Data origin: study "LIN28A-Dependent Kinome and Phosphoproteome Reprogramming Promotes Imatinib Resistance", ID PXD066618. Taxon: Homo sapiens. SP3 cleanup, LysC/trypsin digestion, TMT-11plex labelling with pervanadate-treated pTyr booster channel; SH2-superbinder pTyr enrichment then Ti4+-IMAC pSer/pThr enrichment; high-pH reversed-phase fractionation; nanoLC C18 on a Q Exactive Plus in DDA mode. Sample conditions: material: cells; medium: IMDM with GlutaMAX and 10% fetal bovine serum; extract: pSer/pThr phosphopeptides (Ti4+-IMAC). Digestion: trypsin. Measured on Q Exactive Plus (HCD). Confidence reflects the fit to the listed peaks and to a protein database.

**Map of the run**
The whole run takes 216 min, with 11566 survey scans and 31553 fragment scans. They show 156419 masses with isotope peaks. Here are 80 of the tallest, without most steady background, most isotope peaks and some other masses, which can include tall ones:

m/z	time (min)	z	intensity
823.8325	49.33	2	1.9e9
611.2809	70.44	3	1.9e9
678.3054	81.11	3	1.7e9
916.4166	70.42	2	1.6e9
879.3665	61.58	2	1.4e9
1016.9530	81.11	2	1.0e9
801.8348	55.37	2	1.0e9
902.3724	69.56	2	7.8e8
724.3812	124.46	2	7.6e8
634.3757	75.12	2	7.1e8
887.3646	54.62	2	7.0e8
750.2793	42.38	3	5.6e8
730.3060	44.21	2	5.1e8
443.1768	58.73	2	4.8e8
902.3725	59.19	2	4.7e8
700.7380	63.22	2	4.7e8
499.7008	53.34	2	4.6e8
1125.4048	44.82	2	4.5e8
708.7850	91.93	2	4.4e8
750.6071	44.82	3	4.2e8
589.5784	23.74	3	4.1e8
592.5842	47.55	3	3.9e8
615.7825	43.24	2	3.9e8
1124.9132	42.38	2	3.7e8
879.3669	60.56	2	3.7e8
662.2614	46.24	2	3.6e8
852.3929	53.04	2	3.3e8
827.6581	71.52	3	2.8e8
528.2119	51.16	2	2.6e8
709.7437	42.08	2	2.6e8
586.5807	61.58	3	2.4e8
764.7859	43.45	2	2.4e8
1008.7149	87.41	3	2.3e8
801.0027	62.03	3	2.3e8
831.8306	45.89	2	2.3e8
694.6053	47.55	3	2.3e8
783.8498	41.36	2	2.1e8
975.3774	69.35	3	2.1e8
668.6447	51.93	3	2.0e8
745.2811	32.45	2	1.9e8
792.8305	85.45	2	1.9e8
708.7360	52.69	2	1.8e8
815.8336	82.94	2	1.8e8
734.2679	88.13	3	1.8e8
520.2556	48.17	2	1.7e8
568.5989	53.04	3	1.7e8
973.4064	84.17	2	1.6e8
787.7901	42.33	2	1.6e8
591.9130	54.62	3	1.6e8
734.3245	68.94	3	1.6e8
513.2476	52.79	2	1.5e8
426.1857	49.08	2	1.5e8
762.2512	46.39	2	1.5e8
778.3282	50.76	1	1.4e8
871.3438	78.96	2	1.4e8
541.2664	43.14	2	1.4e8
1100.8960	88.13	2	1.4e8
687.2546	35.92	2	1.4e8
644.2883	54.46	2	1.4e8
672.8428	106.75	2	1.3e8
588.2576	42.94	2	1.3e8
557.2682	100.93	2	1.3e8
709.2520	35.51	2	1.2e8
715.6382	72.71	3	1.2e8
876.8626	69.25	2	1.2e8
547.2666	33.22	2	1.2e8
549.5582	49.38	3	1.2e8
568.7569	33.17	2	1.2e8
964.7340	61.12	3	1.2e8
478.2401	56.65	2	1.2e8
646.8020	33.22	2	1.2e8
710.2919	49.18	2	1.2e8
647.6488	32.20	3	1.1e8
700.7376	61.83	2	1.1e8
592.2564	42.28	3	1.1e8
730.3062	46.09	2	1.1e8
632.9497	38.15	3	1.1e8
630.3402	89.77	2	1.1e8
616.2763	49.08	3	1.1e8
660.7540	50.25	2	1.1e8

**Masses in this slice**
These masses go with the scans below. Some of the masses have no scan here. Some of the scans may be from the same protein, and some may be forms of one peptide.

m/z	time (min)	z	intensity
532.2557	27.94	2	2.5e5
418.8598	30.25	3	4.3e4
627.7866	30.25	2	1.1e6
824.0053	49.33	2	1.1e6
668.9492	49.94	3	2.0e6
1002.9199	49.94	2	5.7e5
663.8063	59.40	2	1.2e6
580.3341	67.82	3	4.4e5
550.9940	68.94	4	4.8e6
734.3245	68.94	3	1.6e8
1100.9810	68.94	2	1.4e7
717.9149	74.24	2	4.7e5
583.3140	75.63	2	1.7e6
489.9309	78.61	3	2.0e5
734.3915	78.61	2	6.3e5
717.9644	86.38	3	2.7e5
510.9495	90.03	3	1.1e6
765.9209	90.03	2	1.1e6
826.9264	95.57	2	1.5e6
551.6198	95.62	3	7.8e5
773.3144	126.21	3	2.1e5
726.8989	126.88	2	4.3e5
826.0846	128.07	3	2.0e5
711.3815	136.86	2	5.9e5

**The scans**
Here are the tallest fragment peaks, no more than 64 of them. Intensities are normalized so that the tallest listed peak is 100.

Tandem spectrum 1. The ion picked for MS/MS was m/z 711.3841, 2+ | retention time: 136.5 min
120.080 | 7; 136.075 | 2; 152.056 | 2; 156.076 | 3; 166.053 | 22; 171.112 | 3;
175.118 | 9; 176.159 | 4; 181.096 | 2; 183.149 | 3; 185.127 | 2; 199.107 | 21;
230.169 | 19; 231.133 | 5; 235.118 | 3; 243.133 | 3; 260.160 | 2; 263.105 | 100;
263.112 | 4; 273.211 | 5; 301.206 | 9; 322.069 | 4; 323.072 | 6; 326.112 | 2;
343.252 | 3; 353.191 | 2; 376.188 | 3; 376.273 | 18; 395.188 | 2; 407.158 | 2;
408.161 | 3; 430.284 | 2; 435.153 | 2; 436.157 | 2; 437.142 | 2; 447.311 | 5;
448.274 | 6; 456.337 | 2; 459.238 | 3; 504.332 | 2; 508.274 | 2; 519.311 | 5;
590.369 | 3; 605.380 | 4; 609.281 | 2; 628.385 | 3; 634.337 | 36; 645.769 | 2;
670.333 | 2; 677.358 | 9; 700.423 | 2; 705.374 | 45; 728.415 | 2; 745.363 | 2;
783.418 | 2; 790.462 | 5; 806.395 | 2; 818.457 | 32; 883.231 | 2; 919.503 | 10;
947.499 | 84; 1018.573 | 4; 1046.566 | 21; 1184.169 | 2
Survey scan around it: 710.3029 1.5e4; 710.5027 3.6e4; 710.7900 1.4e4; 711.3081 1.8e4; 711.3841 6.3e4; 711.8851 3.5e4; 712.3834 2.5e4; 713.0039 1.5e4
Peak labels: y1 (166.053), y2 (263.105), y3 (376.188), b1 (301.206), b2 (448.274), b3 (519.311), b4 (634.337), b5 (705.374), b6 (818.457), b7 (947.499), b8 (1046.566), y2-CH4SO (199.107), a1 (273.211), a6 (790.462), a7 (919.503), a8 (1018.573), int. AL (185.127), int. LE (243.133), imm. F (120.080), tag ion (230.169)
Interpretation: (+229.16)-AFADALEVIPM(+15.99) (confidence 99%)
From: T-complex protein 1 subunit epsilon (CCT5, P48643)

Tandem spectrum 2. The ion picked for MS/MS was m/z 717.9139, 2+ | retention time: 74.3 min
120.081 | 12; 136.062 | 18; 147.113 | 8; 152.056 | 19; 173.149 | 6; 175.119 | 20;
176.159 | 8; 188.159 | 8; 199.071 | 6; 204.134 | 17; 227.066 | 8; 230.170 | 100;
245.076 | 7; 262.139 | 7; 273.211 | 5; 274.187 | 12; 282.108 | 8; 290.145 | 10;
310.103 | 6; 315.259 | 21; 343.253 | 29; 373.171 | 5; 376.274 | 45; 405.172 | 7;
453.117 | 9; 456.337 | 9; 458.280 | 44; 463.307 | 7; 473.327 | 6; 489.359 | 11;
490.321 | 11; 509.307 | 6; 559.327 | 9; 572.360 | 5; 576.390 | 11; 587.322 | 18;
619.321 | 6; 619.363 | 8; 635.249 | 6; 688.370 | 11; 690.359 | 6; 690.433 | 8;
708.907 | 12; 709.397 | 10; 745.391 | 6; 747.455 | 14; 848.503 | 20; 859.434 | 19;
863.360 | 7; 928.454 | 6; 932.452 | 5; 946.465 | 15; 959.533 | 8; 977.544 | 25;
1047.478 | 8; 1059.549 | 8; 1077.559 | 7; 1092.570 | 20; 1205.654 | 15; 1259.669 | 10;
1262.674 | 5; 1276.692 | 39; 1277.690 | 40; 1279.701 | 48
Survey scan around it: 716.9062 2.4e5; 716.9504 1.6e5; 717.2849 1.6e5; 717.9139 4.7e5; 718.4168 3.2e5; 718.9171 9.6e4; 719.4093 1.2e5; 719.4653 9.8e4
Peak labels: y1 (376.274), y2 (489.359), y3 (576.390), y4 (690.433), y5 (747.455), y6 (848.503), y7 (977.544), y8 (1092.570), b1 (343.253), b2 (458.280), b3 (587.322), b4 (688.370), b5 (745.391), b6 (859.434), b7 (946.465), b8 (1059.549), y7-H2O (959.533), b7-H2O (928.454), a1 (315.259), a3 (559.327), parent-H2O^2 (708.907), parent-NH3^2 (709.397), tag ion (230.170)
Interpretation: (+229.16)-LDETGNSLK(+229.16) (confidence 99%)
From: DNA topoisomerase 2-alpha (TOP2A, P11388)

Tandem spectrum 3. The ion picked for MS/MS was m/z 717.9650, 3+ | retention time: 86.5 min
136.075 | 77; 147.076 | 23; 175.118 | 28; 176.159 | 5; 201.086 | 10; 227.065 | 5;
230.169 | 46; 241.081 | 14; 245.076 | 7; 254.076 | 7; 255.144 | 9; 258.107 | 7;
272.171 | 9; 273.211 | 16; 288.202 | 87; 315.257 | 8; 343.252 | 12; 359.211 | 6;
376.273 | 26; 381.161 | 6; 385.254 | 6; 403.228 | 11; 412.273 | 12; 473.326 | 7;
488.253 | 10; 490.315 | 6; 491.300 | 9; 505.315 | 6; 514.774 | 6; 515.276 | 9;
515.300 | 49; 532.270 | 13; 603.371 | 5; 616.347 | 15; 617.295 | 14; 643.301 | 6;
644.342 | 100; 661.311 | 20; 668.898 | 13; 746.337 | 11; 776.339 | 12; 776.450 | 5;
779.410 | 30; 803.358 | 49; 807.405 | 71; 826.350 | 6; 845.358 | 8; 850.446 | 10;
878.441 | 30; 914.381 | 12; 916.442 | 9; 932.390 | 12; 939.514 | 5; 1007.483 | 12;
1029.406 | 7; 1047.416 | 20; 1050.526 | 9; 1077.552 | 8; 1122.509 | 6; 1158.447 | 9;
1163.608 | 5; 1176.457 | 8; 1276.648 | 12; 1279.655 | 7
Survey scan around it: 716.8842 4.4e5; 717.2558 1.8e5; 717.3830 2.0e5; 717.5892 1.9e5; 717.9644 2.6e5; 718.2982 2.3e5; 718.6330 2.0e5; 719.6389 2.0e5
Peak labels: y1 (175.118), y2 (288.202), y3 (403.228), y4 (532.270), y5 (661.311), y6 (776.339), b1 (343.252), b3 (515.300), b4 (644.342), b5 (807.405), b6 (878.441), b7 (1007.483), b8 (1122.509), y5-H2O (643.301), y7-H3PO4 (845.358), y8-H3PO4 (932.390), y9-H3PO4 (1047.416), y10-H3PO4 (1176.457), a1 (315.257), a4 (616.347), a5 (779.410), a6 (850.446), int. AE (201.086), int. DE-H2O (227.065), int. DE (245.076), imm. Y (136.075), tag ion (230.169)
Interpretation: (+229.16)-IGDEYAEDSS(+79.97)DEEDIR (confidence 75%); else (+229.16)-IGDEYAEDS(+79.97)SDEEDIR (confidence 20%)
Positional isomers that this scan does not fully resolve.
From: Ribosome biogenesis protein BOP1 (BOP1, Q14137)

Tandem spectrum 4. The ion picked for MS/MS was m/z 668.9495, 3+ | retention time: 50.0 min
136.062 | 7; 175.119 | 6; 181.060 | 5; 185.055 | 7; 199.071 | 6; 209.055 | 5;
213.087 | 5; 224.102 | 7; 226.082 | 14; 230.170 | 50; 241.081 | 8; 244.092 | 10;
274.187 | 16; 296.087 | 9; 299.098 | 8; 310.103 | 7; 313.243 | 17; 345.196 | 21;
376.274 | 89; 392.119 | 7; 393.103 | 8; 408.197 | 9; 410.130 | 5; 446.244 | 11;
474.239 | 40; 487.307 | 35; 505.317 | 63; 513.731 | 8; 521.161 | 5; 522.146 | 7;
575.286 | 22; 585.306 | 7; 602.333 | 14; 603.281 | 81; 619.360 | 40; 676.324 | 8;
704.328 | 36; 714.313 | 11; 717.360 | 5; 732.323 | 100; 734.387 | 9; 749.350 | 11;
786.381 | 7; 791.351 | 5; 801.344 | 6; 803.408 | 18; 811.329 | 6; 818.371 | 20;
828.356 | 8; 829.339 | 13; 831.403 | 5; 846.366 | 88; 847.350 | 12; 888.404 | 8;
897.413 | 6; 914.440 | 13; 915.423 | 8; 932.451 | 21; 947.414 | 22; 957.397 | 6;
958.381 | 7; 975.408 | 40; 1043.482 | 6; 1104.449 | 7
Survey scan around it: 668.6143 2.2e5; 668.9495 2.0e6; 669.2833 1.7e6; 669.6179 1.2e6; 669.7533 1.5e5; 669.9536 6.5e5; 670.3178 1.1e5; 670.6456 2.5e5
Peak labels: y1 (376.274), y2 (505.317), y3 (619.360), y4 (734.387), b1 (345.196), b2 (474.239), b3 (603.281), b4 (732.323), b5 (846.366), b6 (975.408), b7 (1104.449), y2-H2O (487.307), y3-NH3 (602.333), y4-NH3 (717.360), y5-H3PO4 (803.408), y6-H3PO4 (932.451), b4-H2O (714.313), b5-H2O (828.356), b5-NH3 (829.339), b6-H2O (957.397), b6-NH3 (958.381), a2 (446.244), a3 (575.286), a4 (704.328), a5 (818.371), a6 (947.414), int. EN-H2O (226.082), int. EN (244.092), tag ion (230.170)
Interpretation: (+229.16)-DEEENEES(+79.97)DNEK(+229.16) (confidence 99%)
From: DNA topoisomerase 2-alpha (TOP2A, P11388)

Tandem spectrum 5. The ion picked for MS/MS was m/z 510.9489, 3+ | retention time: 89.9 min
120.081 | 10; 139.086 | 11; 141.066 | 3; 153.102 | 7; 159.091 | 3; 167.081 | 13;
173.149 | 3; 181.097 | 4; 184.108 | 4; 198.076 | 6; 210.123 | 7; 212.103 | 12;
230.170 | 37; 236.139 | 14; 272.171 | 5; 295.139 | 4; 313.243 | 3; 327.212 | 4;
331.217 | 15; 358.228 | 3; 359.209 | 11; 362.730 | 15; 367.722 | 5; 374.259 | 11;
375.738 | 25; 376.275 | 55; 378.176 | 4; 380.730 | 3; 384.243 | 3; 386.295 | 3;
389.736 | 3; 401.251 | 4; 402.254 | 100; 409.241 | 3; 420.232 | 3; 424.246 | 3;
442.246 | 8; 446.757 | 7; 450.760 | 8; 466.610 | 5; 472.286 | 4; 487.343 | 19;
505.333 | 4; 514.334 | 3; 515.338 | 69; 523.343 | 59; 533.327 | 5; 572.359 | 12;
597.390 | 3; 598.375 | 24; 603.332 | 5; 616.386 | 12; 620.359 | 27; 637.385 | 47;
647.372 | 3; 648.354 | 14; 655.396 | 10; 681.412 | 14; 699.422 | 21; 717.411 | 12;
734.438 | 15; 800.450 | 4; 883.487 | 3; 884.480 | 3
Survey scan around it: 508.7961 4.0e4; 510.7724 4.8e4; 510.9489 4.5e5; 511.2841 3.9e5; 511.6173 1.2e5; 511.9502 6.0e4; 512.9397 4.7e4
Peak labels: y1 (376.275), y2 (523.343), y3 (637.385), y4 (734.438), y4^2 (367.722), b1 (331.217), b2 (402.254), b3 (515.338), b4 (616.386), y2-H2O (505.333), y3-NH3 (620.359), y4-NH3 (717.411), y4-NH3^2 (359.209), y5-H3PO4^2 (409.241), b2-H2O (384.243), b4-H2O (598.375), b5-H3PO4 (699.422), a2 (374.259), a3 (487.343), int. PN-CO (184.108), int. PN (212.103), imm. F (120.081), tag ion (230.170)
Interpretation: (+229.16)-TAITT(+79.97)PNFK(+229.16) (confidence 98%)
From: Nucleolar and spindle-associated protein 1 (NUSAP1, Q9BXS6)

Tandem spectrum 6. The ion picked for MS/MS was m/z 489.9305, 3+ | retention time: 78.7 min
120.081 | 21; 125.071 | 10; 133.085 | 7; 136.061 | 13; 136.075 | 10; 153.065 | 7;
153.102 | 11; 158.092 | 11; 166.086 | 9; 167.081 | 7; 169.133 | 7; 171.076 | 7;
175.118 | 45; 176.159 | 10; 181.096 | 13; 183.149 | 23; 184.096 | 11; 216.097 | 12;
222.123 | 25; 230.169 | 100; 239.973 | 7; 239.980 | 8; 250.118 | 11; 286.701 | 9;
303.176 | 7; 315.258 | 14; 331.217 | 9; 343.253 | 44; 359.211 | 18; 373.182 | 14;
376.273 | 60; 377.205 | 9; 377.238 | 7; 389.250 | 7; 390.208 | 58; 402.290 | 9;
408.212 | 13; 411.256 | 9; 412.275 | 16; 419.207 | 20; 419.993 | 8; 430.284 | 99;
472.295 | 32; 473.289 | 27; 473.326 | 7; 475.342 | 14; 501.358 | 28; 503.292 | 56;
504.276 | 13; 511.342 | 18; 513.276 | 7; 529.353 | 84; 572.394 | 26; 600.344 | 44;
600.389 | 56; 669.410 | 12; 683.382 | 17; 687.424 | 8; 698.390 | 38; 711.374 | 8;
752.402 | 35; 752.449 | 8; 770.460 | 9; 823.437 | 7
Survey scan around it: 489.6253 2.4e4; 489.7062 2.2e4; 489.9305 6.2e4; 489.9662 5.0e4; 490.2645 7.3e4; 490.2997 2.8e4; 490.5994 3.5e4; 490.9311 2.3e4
Peak labels: y1 (175.118), y2 (303.176), y3 (390.208), y4 (503.292), y5 (600.344), b1 (343.253), b2 (430.284), b3 (529.353), b4 (600.389), b5 (687.424), y1-NH3 (158.092), y3-NH3 (373.182), y6-H3PO4 (683.382), b2-H2O (412.275), b3-H2O (511.342), b5-H2O (669.410), b6-H3PO4 (770.460), a1 (315.258), a2 (402.290), a3 (501.358), a4 (572.394), int. SQ (216.097), tag ion (230.169)
Interpretation: (+229.16)-LSVAST(+79.97)PISQR (confidence 98%)
From: Nucleolar and spindle-associated protein 1 (NUSAP1, Q9BXS6)

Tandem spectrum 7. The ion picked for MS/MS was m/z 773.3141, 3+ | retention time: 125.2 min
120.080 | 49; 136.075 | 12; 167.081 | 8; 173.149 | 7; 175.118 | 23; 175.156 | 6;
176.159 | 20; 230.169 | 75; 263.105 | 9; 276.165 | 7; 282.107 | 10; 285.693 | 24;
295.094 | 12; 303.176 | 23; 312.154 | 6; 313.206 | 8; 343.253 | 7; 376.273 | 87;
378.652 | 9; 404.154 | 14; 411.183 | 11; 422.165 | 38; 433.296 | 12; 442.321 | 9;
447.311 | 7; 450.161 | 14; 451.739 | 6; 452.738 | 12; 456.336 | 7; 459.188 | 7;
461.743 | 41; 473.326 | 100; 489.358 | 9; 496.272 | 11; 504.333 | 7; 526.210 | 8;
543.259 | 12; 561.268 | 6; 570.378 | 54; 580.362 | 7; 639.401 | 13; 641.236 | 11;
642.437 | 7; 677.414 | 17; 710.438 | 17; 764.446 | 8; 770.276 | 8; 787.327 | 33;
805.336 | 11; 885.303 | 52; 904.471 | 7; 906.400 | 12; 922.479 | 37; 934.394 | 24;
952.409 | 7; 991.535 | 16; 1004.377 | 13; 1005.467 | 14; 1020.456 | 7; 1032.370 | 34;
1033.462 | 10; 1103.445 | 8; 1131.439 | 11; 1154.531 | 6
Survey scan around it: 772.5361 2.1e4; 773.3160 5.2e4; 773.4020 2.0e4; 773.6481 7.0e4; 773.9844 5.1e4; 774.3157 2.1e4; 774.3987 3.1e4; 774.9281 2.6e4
Peak labels: y1 (376.273), y2 (473.326), y3 (570.378), y3^2 (285.693), b1 (411.183), b2 (526.210), b3 (641.236), b4 (770.276), b5 (885.303), b6 (1032.370), b7 (1131.439), y4-H3PO4 (639.401), y5-H3PO4 (710.438), b3-H3PO4 (543.259), b5-H3PO4 (787.327), b6-H3PO4 (934.394), b7-H3PO4 (1033.462), a6 (1004.377), a7 (1103.445), imm. F (120.080), tag ion (230.169)
Interpretation: (+229.16)-T(+79.97)DDEDFVPS(+79.97)DAS(+79.97)PPK(+229.16) (confidence 98%)
From: DNA topoisomerase 2-alpha (TOP2A, P11388)

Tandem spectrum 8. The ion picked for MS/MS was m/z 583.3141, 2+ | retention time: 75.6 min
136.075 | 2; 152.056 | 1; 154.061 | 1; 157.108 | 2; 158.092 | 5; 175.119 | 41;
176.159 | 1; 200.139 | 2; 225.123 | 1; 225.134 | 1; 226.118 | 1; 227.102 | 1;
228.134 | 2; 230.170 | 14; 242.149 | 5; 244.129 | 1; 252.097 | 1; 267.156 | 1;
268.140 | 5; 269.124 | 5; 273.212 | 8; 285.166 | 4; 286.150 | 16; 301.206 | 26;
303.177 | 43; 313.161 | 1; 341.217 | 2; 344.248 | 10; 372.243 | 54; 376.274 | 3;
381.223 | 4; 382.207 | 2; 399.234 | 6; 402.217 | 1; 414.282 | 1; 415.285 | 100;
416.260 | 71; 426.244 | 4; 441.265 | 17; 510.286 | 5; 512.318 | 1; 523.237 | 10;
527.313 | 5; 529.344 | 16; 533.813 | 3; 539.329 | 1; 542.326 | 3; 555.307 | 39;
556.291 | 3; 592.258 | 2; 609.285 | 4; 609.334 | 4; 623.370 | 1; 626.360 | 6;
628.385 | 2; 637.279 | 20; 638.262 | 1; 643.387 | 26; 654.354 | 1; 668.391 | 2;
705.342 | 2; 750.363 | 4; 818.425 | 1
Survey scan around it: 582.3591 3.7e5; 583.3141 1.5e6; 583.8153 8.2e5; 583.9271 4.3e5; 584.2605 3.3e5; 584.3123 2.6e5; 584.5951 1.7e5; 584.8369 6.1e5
Peak labels: y1 (175.119), y2 (303.177), y3 (416.260), y4 (529.344), y5 (643.387), b1 (301.206), b2 (372.243), b3 (523.237), b4 (637.279), b5 (750.363), y1-H2O (157.108), y1-NH3 (158.092), y2-H2O (285.166), y2-NH3 (286.150), y3-NH3 (399.234), y4-NH3 (512.318), y5-NH3 (626.360), a1 (273.212), a2 (344.248), a4 (609.285), int. NL-CO (200.139), int. NL (228.134), int. LQ (242.149), int. NLL (341.217), tag ion (230.170)
Interpretation: (+229.16)-AAC(+47.98)NLLQR (confidence 90%)
From: ATP-dependent 6-phosphofructokinase, platelet type (PFKP, Q01813)

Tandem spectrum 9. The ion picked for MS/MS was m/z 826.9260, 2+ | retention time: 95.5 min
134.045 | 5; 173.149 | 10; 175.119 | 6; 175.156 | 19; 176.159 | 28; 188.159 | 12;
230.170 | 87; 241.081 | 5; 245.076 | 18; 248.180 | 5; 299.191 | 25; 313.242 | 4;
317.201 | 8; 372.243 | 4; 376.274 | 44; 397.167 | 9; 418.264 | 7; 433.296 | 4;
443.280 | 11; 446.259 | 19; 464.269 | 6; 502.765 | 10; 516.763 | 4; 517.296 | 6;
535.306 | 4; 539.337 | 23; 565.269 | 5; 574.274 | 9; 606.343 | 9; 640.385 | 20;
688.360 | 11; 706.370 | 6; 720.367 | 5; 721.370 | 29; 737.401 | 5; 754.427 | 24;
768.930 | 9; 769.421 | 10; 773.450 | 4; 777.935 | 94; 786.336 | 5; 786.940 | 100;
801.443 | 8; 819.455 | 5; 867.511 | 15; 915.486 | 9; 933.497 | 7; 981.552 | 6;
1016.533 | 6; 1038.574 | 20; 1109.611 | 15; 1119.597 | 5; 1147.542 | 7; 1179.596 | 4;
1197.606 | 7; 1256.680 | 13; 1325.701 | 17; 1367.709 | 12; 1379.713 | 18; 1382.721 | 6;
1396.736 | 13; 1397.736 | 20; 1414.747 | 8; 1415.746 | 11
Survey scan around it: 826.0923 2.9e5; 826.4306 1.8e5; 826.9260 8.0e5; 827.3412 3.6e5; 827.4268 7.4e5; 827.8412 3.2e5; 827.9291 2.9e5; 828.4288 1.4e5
Peak labels: y1 (376.274), y2 (539.337), y3 (640.385), y4 (754.427), y5 (867.511), y6 (981.552), y7 (1038.574), y8 (1109.611), y9 (1256.680), b1 (397.167), b5 (786.336), y4-NH3 (737.401), b2-H3PO4 (446.259), b3-H3PO4 (517.296), b5-H3PO4 (688.360), b6-H3PO4 (801.443), b7-H3PO4 (915.486), b8-H3PO4 (1016.533), b9-H3PO4 (1179.596), parent-H3PO4^2 (777.935), tag ion (230.170)
Interpretation: (+229.16)-S(+79.97)FAGNLNTYK(+229.16) (confidence 99%)
From: ATP-dependent 6-phosphofructokinase, platelet type (PFKP, Q01813)

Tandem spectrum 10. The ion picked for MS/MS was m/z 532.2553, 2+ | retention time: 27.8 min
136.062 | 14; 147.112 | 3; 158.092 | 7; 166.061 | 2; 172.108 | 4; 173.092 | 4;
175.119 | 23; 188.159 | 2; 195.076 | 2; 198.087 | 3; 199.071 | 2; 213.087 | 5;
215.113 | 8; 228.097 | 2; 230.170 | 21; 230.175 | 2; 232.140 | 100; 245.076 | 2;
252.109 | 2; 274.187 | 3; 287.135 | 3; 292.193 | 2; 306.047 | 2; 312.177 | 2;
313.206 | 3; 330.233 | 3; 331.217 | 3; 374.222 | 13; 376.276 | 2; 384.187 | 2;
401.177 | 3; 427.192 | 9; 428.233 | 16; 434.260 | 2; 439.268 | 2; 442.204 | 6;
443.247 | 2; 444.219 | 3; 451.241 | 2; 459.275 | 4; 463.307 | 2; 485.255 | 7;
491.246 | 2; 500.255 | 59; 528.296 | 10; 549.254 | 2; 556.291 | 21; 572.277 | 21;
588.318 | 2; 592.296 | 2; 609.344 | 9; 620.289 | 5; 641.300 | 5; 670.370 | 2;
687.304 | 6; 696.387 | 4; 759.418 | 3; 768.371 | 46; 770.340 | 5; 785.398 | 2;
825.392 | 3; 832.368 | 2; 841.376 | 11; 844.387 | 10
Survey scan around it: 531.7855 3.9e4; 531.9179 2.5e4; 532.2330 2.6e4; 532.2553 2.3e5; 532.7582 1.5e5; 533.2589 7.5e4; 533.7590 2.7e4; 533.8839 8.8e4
Peak labels: y1 (175.119), y2 (232.140), y4 (444.219), y6 (572.277), y7 (687.304), b3 (549.254), b4 (620.289), b6 (832.368), y1-NH3 (158.092), y2-NH3 (215.113), y4-NH3 (427.192), b2-CH4SO (428.233), b3-CH4SO (485.255), b4-CH4SO (556.291), b6-CH4SO (768.371), b7-CH4SO (825.392), a4 (592.296), parent-CH4SO^2 (500.255), tag ion (230.170)
Interpretation: (+229.16)-M(+15.99)DGAPDGR (confidence 99%)
From: SWI/SNF-related matrix-associated actin-dependent regulator of chromatin subfamily A member 5 (SMARCA5, O60264)

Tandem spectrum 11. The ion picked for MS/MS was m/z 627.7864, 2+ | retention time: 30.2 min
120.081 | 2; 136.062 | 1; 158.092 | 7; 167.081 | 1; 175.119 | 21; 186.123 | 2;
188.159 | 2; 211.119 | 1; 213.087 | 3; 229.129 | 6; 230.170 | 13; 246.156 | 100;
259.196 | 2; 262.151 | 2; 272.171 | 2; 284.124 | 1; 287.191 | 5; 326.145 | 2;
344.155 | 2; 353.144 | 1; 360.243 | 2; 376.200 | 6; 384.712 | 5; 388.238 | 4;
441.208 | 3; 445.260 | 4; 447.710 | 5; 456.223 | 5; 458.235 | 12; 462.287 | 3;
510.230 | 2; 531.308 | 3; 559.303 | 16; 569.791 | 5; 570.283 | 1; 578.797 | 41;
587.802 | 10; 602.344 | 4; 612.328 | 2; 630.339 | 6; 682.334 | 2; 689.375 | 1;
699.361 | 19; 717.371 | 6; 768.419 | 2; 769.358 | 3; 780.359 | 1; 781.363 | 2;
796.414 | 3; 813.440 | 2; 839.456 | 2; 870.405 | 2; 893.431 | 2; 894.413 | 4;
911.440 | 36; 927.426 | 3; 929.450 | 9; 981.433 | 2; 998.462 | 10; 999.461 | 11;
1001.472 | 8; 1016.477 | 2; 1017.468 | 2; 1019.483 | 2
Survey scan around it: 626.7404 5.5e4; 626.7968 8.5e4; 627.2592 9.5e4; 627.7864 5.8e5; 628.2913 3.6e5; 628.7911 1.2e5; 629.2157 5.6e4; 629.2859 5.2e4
Peak labels: y1 (175.119), y2 (246.156), y4 (458.235), b1 (287.191), b2 (388.238), b3 (445.260), b4 (559.303), b5 (630.339), y1-NH3 (158.092), y2-NH3 (229.129), y3-NH3 (344.155), y4-NH3 (441.208), y8-H3PO4 (769.358), y9-H3PO4 (870.405), b5-H2O (612.328), b6-H3PO4 (699.361), b7-H3PO4 (796.414), b8-H3PO4 (911.440), a1 (259.196), a2 (360.243), a4 (531.308), a5 (602.344), parent-H3PO4^2 (578.797), int. PD (213.087), int. PDA (284.124), tag ion (230.170)
Interpretation: (+229.16)-GTGNAS(+79.97)PDAR (confidence 99%)
From: Protein unc-13 homolog B (UNC13B, O14795)

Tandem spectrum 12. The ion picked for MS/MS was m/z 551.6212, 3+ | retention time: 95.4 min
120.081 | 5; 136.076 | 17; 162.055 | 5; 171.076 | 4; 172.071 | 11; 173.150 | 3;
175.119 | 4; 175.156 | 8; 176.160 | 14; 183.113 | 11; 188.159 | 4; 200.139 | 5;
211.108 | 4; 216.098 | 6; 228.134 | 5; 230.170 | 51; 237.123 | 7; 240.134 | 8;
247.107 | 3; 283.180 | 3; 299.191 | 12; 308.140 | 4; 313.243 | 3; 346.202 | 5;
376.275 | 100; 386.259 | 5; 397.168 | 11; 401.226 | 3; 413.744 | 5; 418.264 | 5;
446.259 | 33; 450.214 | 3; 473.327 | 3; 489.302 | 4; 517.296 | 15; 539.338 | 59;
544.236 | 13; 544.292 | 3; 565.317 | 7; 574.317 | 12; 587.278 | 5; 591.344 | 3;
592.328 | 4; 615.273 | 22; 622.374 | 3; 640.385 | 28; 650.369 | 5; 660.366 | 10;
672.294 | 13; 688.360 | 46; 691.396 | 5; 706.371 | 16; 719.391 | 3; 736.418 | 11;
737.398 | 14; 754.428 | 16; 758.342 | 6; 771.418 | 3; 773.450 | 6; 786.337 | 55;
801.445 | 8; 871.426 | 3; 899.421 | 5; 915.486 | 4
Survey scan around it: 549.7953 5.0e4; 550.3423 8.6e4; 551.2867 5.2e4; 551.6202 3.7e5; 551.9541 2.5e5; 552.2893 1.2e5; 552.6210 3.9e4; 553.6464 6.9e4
The same neutral mass as scan 9, in a different charge state and at about the same time. The peaks in common include scan 9's b1, b5, y1, y2, y3 and y4.
Peak labels: y1 (376.275), y2 (539.338), y3 (640.385), y4 (754.428), b1 (397.168), b2 (544.236), b3 (615.273), b4 (672.294), b5 (786.337), b6 (899.421), y3-H2O (622.374), y4-H2O (736.418), y4-NH3 (737.398), b2-H3PO4 (446.259), b3-H3PO4 (517.296), b4-H3PO4 (574.317), b5-H3PO4 (688.360), b6-H3PO4 (801.445), b7-H3PO4 (915.486), a3 (587.278), a5 (758.342), a6 (871.426), int. GN (172.071), int. NL-CO (200.139), int. NT (216.098), int. NL (228.134), imm. F (120.081), imm. Y (136.076), tag ion (230.170)
Interpretation: (+229.16)-S(+79.97)FAGNLNTYK(+229.16) (confidence 99%)
From: ATP-dependent 6-phosphofructokinase, platelet type (PFKP, Q01813)

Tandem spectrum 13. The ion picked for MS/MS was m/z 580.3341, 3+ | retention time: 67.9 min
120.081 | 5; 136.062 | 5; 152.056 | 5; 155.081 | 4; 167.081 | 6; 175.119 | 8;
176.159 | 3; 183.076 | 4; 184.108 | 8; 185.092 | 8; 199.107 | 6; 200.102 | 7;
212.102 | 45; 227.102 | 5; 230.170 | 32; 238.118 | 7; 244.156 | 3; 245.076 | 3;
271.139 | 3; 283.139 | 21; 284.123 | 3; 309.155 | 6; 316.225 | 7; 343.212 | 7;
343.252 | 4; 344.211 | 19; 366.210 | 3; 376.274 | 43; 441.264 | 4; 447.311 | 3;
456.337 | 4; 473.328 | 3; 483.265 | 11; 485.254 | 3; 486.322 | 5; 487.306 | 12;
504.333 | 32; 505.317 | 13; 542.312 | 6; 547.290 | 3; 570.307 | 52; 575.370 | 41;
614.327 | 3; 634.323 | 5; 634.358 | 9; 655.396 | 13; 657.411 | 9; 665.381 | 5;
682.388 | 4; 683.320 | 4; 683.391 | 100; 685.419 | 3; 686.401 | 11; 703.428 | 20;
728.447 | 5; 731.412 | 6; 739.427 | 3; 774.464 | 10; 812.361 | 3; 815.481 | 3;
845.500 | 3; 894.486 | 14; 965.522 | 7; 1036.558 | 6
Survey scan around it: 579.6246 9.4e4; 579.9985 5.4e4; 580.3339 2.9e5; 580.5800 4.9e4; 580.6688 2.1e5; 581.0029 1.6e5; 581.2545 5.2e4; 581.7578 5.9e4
Peak labels: y1 (376.274), y2 (504.333), y3 (575.370), y4 (703.428), y5 (774.464), y6 (845.500), b1 (344.211), b2 (441.264), b3 (570.307), b4 (683.391), b6 (894.486), b7 (965.522), b8 (1036.558), y2-H2O (486.322), y2-NH3 (487.306), y2-NH3^2 (244.156), y4-H2O (685.419), y4-NH3 (686.401), b4-H2O (665.381), a3 (542.312), a4 (655.396), int. PN-CO (184.108), int. PE-CO (199.107), int. AQ (200.102), int. PN (212.102), int. PE (227.102), int. AAQ (271.139), int. PNA (283.139), tag ion (230.170)
Interpretation: (+229.16)-NPELPNAAQAQK(+229.16) (confidence 99%)
From: SWI/SNF-related matrix-associated actin-dependent regulator of chromatin subfamily A member 5 (SMARCA5, O60264)

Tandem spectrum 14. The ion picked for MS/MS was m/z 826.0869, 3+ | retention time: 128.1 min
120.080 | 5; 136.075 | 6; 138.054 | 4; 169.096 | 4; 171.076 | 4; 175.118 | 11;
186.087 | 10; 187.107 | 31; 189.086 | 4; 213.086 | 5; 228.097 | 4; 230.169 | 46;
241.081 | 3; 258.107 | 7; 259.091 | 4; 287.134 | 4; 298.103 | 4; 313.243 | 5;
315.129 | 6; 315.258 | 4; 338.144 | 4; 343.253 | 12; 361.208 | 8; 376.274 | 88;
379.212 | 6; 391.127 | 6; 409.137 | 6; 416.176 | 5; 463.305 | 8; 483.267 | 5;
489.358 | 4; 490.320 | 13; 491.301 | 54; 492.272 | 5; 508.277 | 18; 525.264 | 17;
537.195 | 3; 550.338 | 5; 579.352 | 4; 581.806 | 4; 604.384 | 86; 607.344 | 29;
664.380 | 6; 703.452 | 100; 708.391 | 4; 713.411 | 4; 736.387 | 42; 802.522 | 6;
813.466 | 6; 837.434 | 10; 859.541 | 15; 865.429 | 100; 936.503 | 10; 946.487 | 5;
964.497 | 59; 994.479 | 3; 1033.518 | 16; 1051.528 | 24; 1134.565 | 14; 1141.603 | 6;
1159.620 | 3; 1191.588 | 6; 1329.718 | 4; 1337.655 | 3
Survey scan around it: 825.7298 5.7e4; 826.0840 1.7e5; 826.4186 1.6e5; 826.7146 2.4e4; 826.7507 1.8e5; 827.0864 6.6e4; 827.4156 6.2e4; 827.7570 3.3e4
Peak labels: y2 (187.107), b1 (343.253), b2 (490.320), b5 (813.466), b9 (1159.620), b11 (1329.718), y2-H2O (169.096), b9-H2O (1141.603), a1 (315.258), imm. F (120.080), tag ion (230.169)
Interpretation: (+229.16)-IFPPETSASVAAT(+79.97)PPPSTASAPA (confidence 20%); else (+229.16)-IFPPETSASVAATPPPSTAS(+79.97)APA (confidence 20%); else (+229.16)-IFPPETSASVAATPPPS(+79.97)TASAPA (confidence 10%)
Positional isomers that this scan does not fully resolve.
From: Poly [ADP-ribose] polymerase 1 (PARP1, P09874), if the peptide is right

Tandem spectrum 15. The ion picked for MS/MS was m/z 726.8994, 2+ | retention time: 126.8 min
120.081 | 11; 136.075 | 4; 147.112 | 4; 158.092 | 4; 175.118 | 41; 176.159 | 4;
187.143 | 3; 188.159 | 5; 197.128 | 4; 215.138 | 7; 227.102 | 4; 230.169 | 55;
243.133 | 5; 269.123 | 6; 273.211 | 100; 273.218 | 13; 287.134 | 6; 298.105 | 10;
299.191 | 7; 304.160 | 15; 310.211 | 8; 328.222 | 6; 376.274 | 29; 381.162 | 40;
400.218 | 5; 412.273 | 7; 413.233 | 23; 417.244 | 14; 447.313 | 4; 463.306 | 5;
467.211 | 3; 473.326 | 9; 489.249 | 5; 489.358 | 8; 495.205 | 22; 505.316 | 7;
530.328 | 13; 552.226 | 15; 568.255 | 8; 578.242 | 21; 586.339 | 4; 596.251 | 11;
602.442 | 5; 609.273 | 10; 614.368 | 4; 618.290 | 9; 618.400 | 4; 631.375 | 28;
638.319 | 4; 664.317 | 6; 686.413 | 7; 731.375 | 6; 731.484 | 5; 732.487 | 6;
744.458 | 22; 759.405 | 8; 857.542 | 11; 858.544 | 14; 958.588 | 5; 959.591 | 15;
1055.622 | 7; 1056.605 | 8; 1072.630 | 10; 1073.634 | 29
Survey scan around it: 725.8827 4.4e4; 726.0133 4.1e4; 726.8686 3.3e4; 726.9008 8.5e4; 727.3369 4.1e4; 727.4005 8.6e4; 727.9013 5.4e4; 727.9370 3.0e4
Peak labels: y1 (175.118), y2 (304.160), y3 (417.244), y4 (530.328), y5 (631.375), y6 (744.458), y7 (857.542), y8 (958.588), y9 (1072.630), b1 (381.162), b2 (495.205), b3 (596.251), y1-NH3 (158.092), y2-NH3 (287.134), y3-NH3 (400.218), b3-H2O (578.242), a2 (467.211), a3 (568.255), int. TLI-H2O (310.211), int. TLI (328.222), tag ion (230.169)
Interpretation: (+229.16)-C(+47.98)NTLITLIER (confidence 90%)
From: SWI/SNF-related matrix-associated actin-dependent regulator of chromatin subfamily A member 5 (SMARCA5, O60264)

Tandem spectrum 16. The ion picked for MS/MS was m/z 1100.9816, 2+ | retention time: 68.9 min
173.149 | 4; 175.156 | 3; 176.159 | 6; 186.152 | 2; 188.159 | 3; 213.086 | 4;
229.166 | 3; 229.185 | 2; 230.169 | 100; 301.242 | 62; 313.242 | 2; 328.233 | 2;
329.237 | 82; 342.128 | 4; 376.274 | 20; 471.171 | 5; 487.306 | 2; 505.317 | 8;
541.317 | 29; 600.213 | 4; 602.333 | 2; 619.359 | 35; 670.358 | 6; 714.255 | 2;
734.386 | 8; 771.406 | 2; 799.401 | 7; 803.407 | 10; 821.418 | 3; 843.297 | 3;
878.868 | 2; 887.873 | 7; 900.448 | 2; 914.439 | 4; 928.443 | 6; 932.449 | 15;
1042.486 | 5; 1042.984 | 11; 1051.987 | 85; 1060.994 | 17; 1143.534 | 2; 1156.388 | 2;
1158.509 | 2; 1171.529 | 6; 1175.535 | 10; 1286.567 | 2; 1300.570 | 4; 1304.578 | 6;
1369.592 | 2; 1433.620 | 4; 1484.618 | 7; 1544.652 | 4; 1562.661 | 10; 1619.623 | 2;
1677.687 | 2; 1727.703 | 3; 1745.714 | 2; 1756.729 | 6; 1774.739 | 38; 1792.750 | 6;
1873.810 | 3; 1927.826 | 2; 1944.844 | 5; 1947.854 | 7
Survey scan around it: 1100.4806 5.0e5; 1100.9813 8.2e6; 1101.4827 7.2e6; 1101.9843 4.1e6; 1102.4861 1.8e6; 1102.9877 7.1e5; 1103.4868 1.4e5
Against scan 4, this peptide measures about 196.12 Da heavier. The peaks in common include scan 4's y1, y2, y3 and y4. Moved by the same mass: that scan's b1 to 541.317 (b3 here), b2 to 670.358 (b4 here), b3 to 799.401 (b5 here), b4 to 928.443 (b6 here), b5 to 1042.486 (b7 here).
Peak labels: y1 (376.274), y2 (505.317), y3 (619.359), y4 (734.386), b1 (329.237), b3 (541.317), b4 (670.358), b5 (799.401), b6 (928.443), b7 (1042.486), b8 (1171.529), b9 (1300.570), y2-H2O (487.306), y3-NH3 (602.333), y5-H3PO4 (803.407), y6-H3PO4 (932.449), y8-H3PO4 (1175.535), y9-H3PO4 (1304.578), y10-H3PO4 (1433.620), y11-H3PO4 (1562.661), y12-H3PO4 (1677.687), y13-H3PO4 (1774.739), y13-H3PO4^2 (887.873), b10-H3PO4 (1369.592), b11-H3PO4 (1484.618), b13-H3PO4 (1727.703), a1 (301.242), a5 (771.406), a6 (900.448), a8 (1143.534), parent-H3PO4^2 (1051.987), int. PD (213.086), int. PDE (342.128), int. PDEE (471.171), int. PDEEE (600.213), int. PDEEEN (714.255), tag ion (230.169)
Interpretation: (+229.16)-VPDEEENEES(+79.97)DNEK(+229.16) (confidence 99%)
From: DNA topoisomerase 2-alpha (TOP2A, P11388)

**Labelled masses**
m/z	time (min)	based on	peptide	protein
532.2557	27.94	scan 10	(+229.16)-M(+15.99)DGAPDGR	SMARCA5
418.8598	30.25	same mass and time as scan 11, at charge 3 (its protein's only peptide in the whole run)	(+229.16)-GTGNAS(+79.97)PDAR	UNC13B (rests on one peptide)
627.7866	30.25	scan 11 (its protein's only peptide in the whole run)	(+229.16)-GTGNAS(+79.97)PDAR	UNC13B (rests on one peptide)
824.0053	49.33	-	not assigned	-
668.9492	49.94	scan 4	(+229.16)-DEEENEES(+79.97)DNEK(+229.16)	TOP2A
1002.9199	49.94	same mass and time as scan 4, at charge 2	(+229.16)-DEEENEES(+79.97)DNEK(+229.16)	TOP2A
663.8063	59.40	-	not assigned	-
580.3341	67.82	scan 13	(+229.16)-NPELPNAAQAQK(+229.16)	SMARCA5
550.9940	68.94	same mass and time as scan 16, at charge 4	(+229.16)-VPDEEENEES(+79.97)DNEK(+229.16)	TOP2A
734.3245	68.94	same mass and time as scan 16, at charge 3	(+229.16)-VPDEEENEES(+79.97)DNEK(+229.16)	TOP2A
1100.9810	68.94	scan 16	(+229.16)-VPDEEENEES(+79.97)DNEK(+229.16)	TOP2A
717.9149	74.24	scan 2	(+229.16)-LDETGNSLK(+229.16)	TOP2A
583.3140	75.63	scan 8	(+229.16)-AAC(+47.98)NLLQR	PFKP
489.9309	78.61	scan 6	(+229.16)-LSVAST(+79.97)PISQR	NUSAP1
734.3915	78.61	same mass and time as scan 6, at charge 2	(+229.16)-LSVAST(+79.97)PISQR	NUSAP1
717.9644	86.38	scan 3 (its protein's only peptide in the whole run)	(+229.16)-IGDEYAEDSS(+79.97)DEEDIR (site uncertain)	BOP1 (rests on one peptide)
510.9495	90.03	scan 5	(+229.16)-TAITT(+79.97)PNFK(+229.16)	NUSAP1
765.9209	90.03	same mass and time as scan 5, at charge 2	(+229.16)-TAITT(+79.97)PNFK(+229.16)	NUSAP1
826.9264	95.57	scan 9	(+229.16)-S(+79.97)FAGNLNTYK(+229.16)	PFKP
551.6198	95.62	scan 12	(+229.16)-S(+79.97)FAGNLNTYK(+229.16)	PFKP
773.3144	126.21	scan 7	(+229.16)-T(+79.97)DDEDFVPS(+79.97)DAS(+79.97)PPK(+229.16)	TOP2A
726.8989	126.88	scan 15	(+229.16)-C(+47.98)NTLITLIER	SMARCA5
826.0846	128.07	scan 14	(+229.16)-IFPPETSASVAAT(+79.97)PPPSTASAPA (only a guess)	PARP1, if the peptide is right
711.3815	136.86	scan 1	(+229.16)-AFADALEVIPM(+15.99)	CCT5

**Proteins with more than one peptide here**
- Scans 2, 4, 7 and 16: 4 peptides of DNA topoisomerase 2-alpha (TOP2A, P11388). These scans cover residues 279-287, 1097-1110 and 1343-1357 of its 1531 residues.
- Scans 5 and 6: 2 peptides of Nucleolar and spindle-associated protein 1 (NUSAP1, Q9BXS6). These scans cover residues 178-186 and 239-249 of its 441 residues.
- Scans 8, 9 and 12: 2 peptides of ATP-dependent 6-phosphofructokinase, platelet type (PFKP, Q01813). These scans cover residues 110-117 and 386-395 of its 784 residues.
- Scans 10, 13 and 15: 3 peptides of SWI/SNF-related matrix-associated actin-dependent regulator of chromatin subfamily A member 5 (SMARCA5, O60264). These scans cover residues 803-814, 1001-1010 and 1037-1044 of its 1052 residues.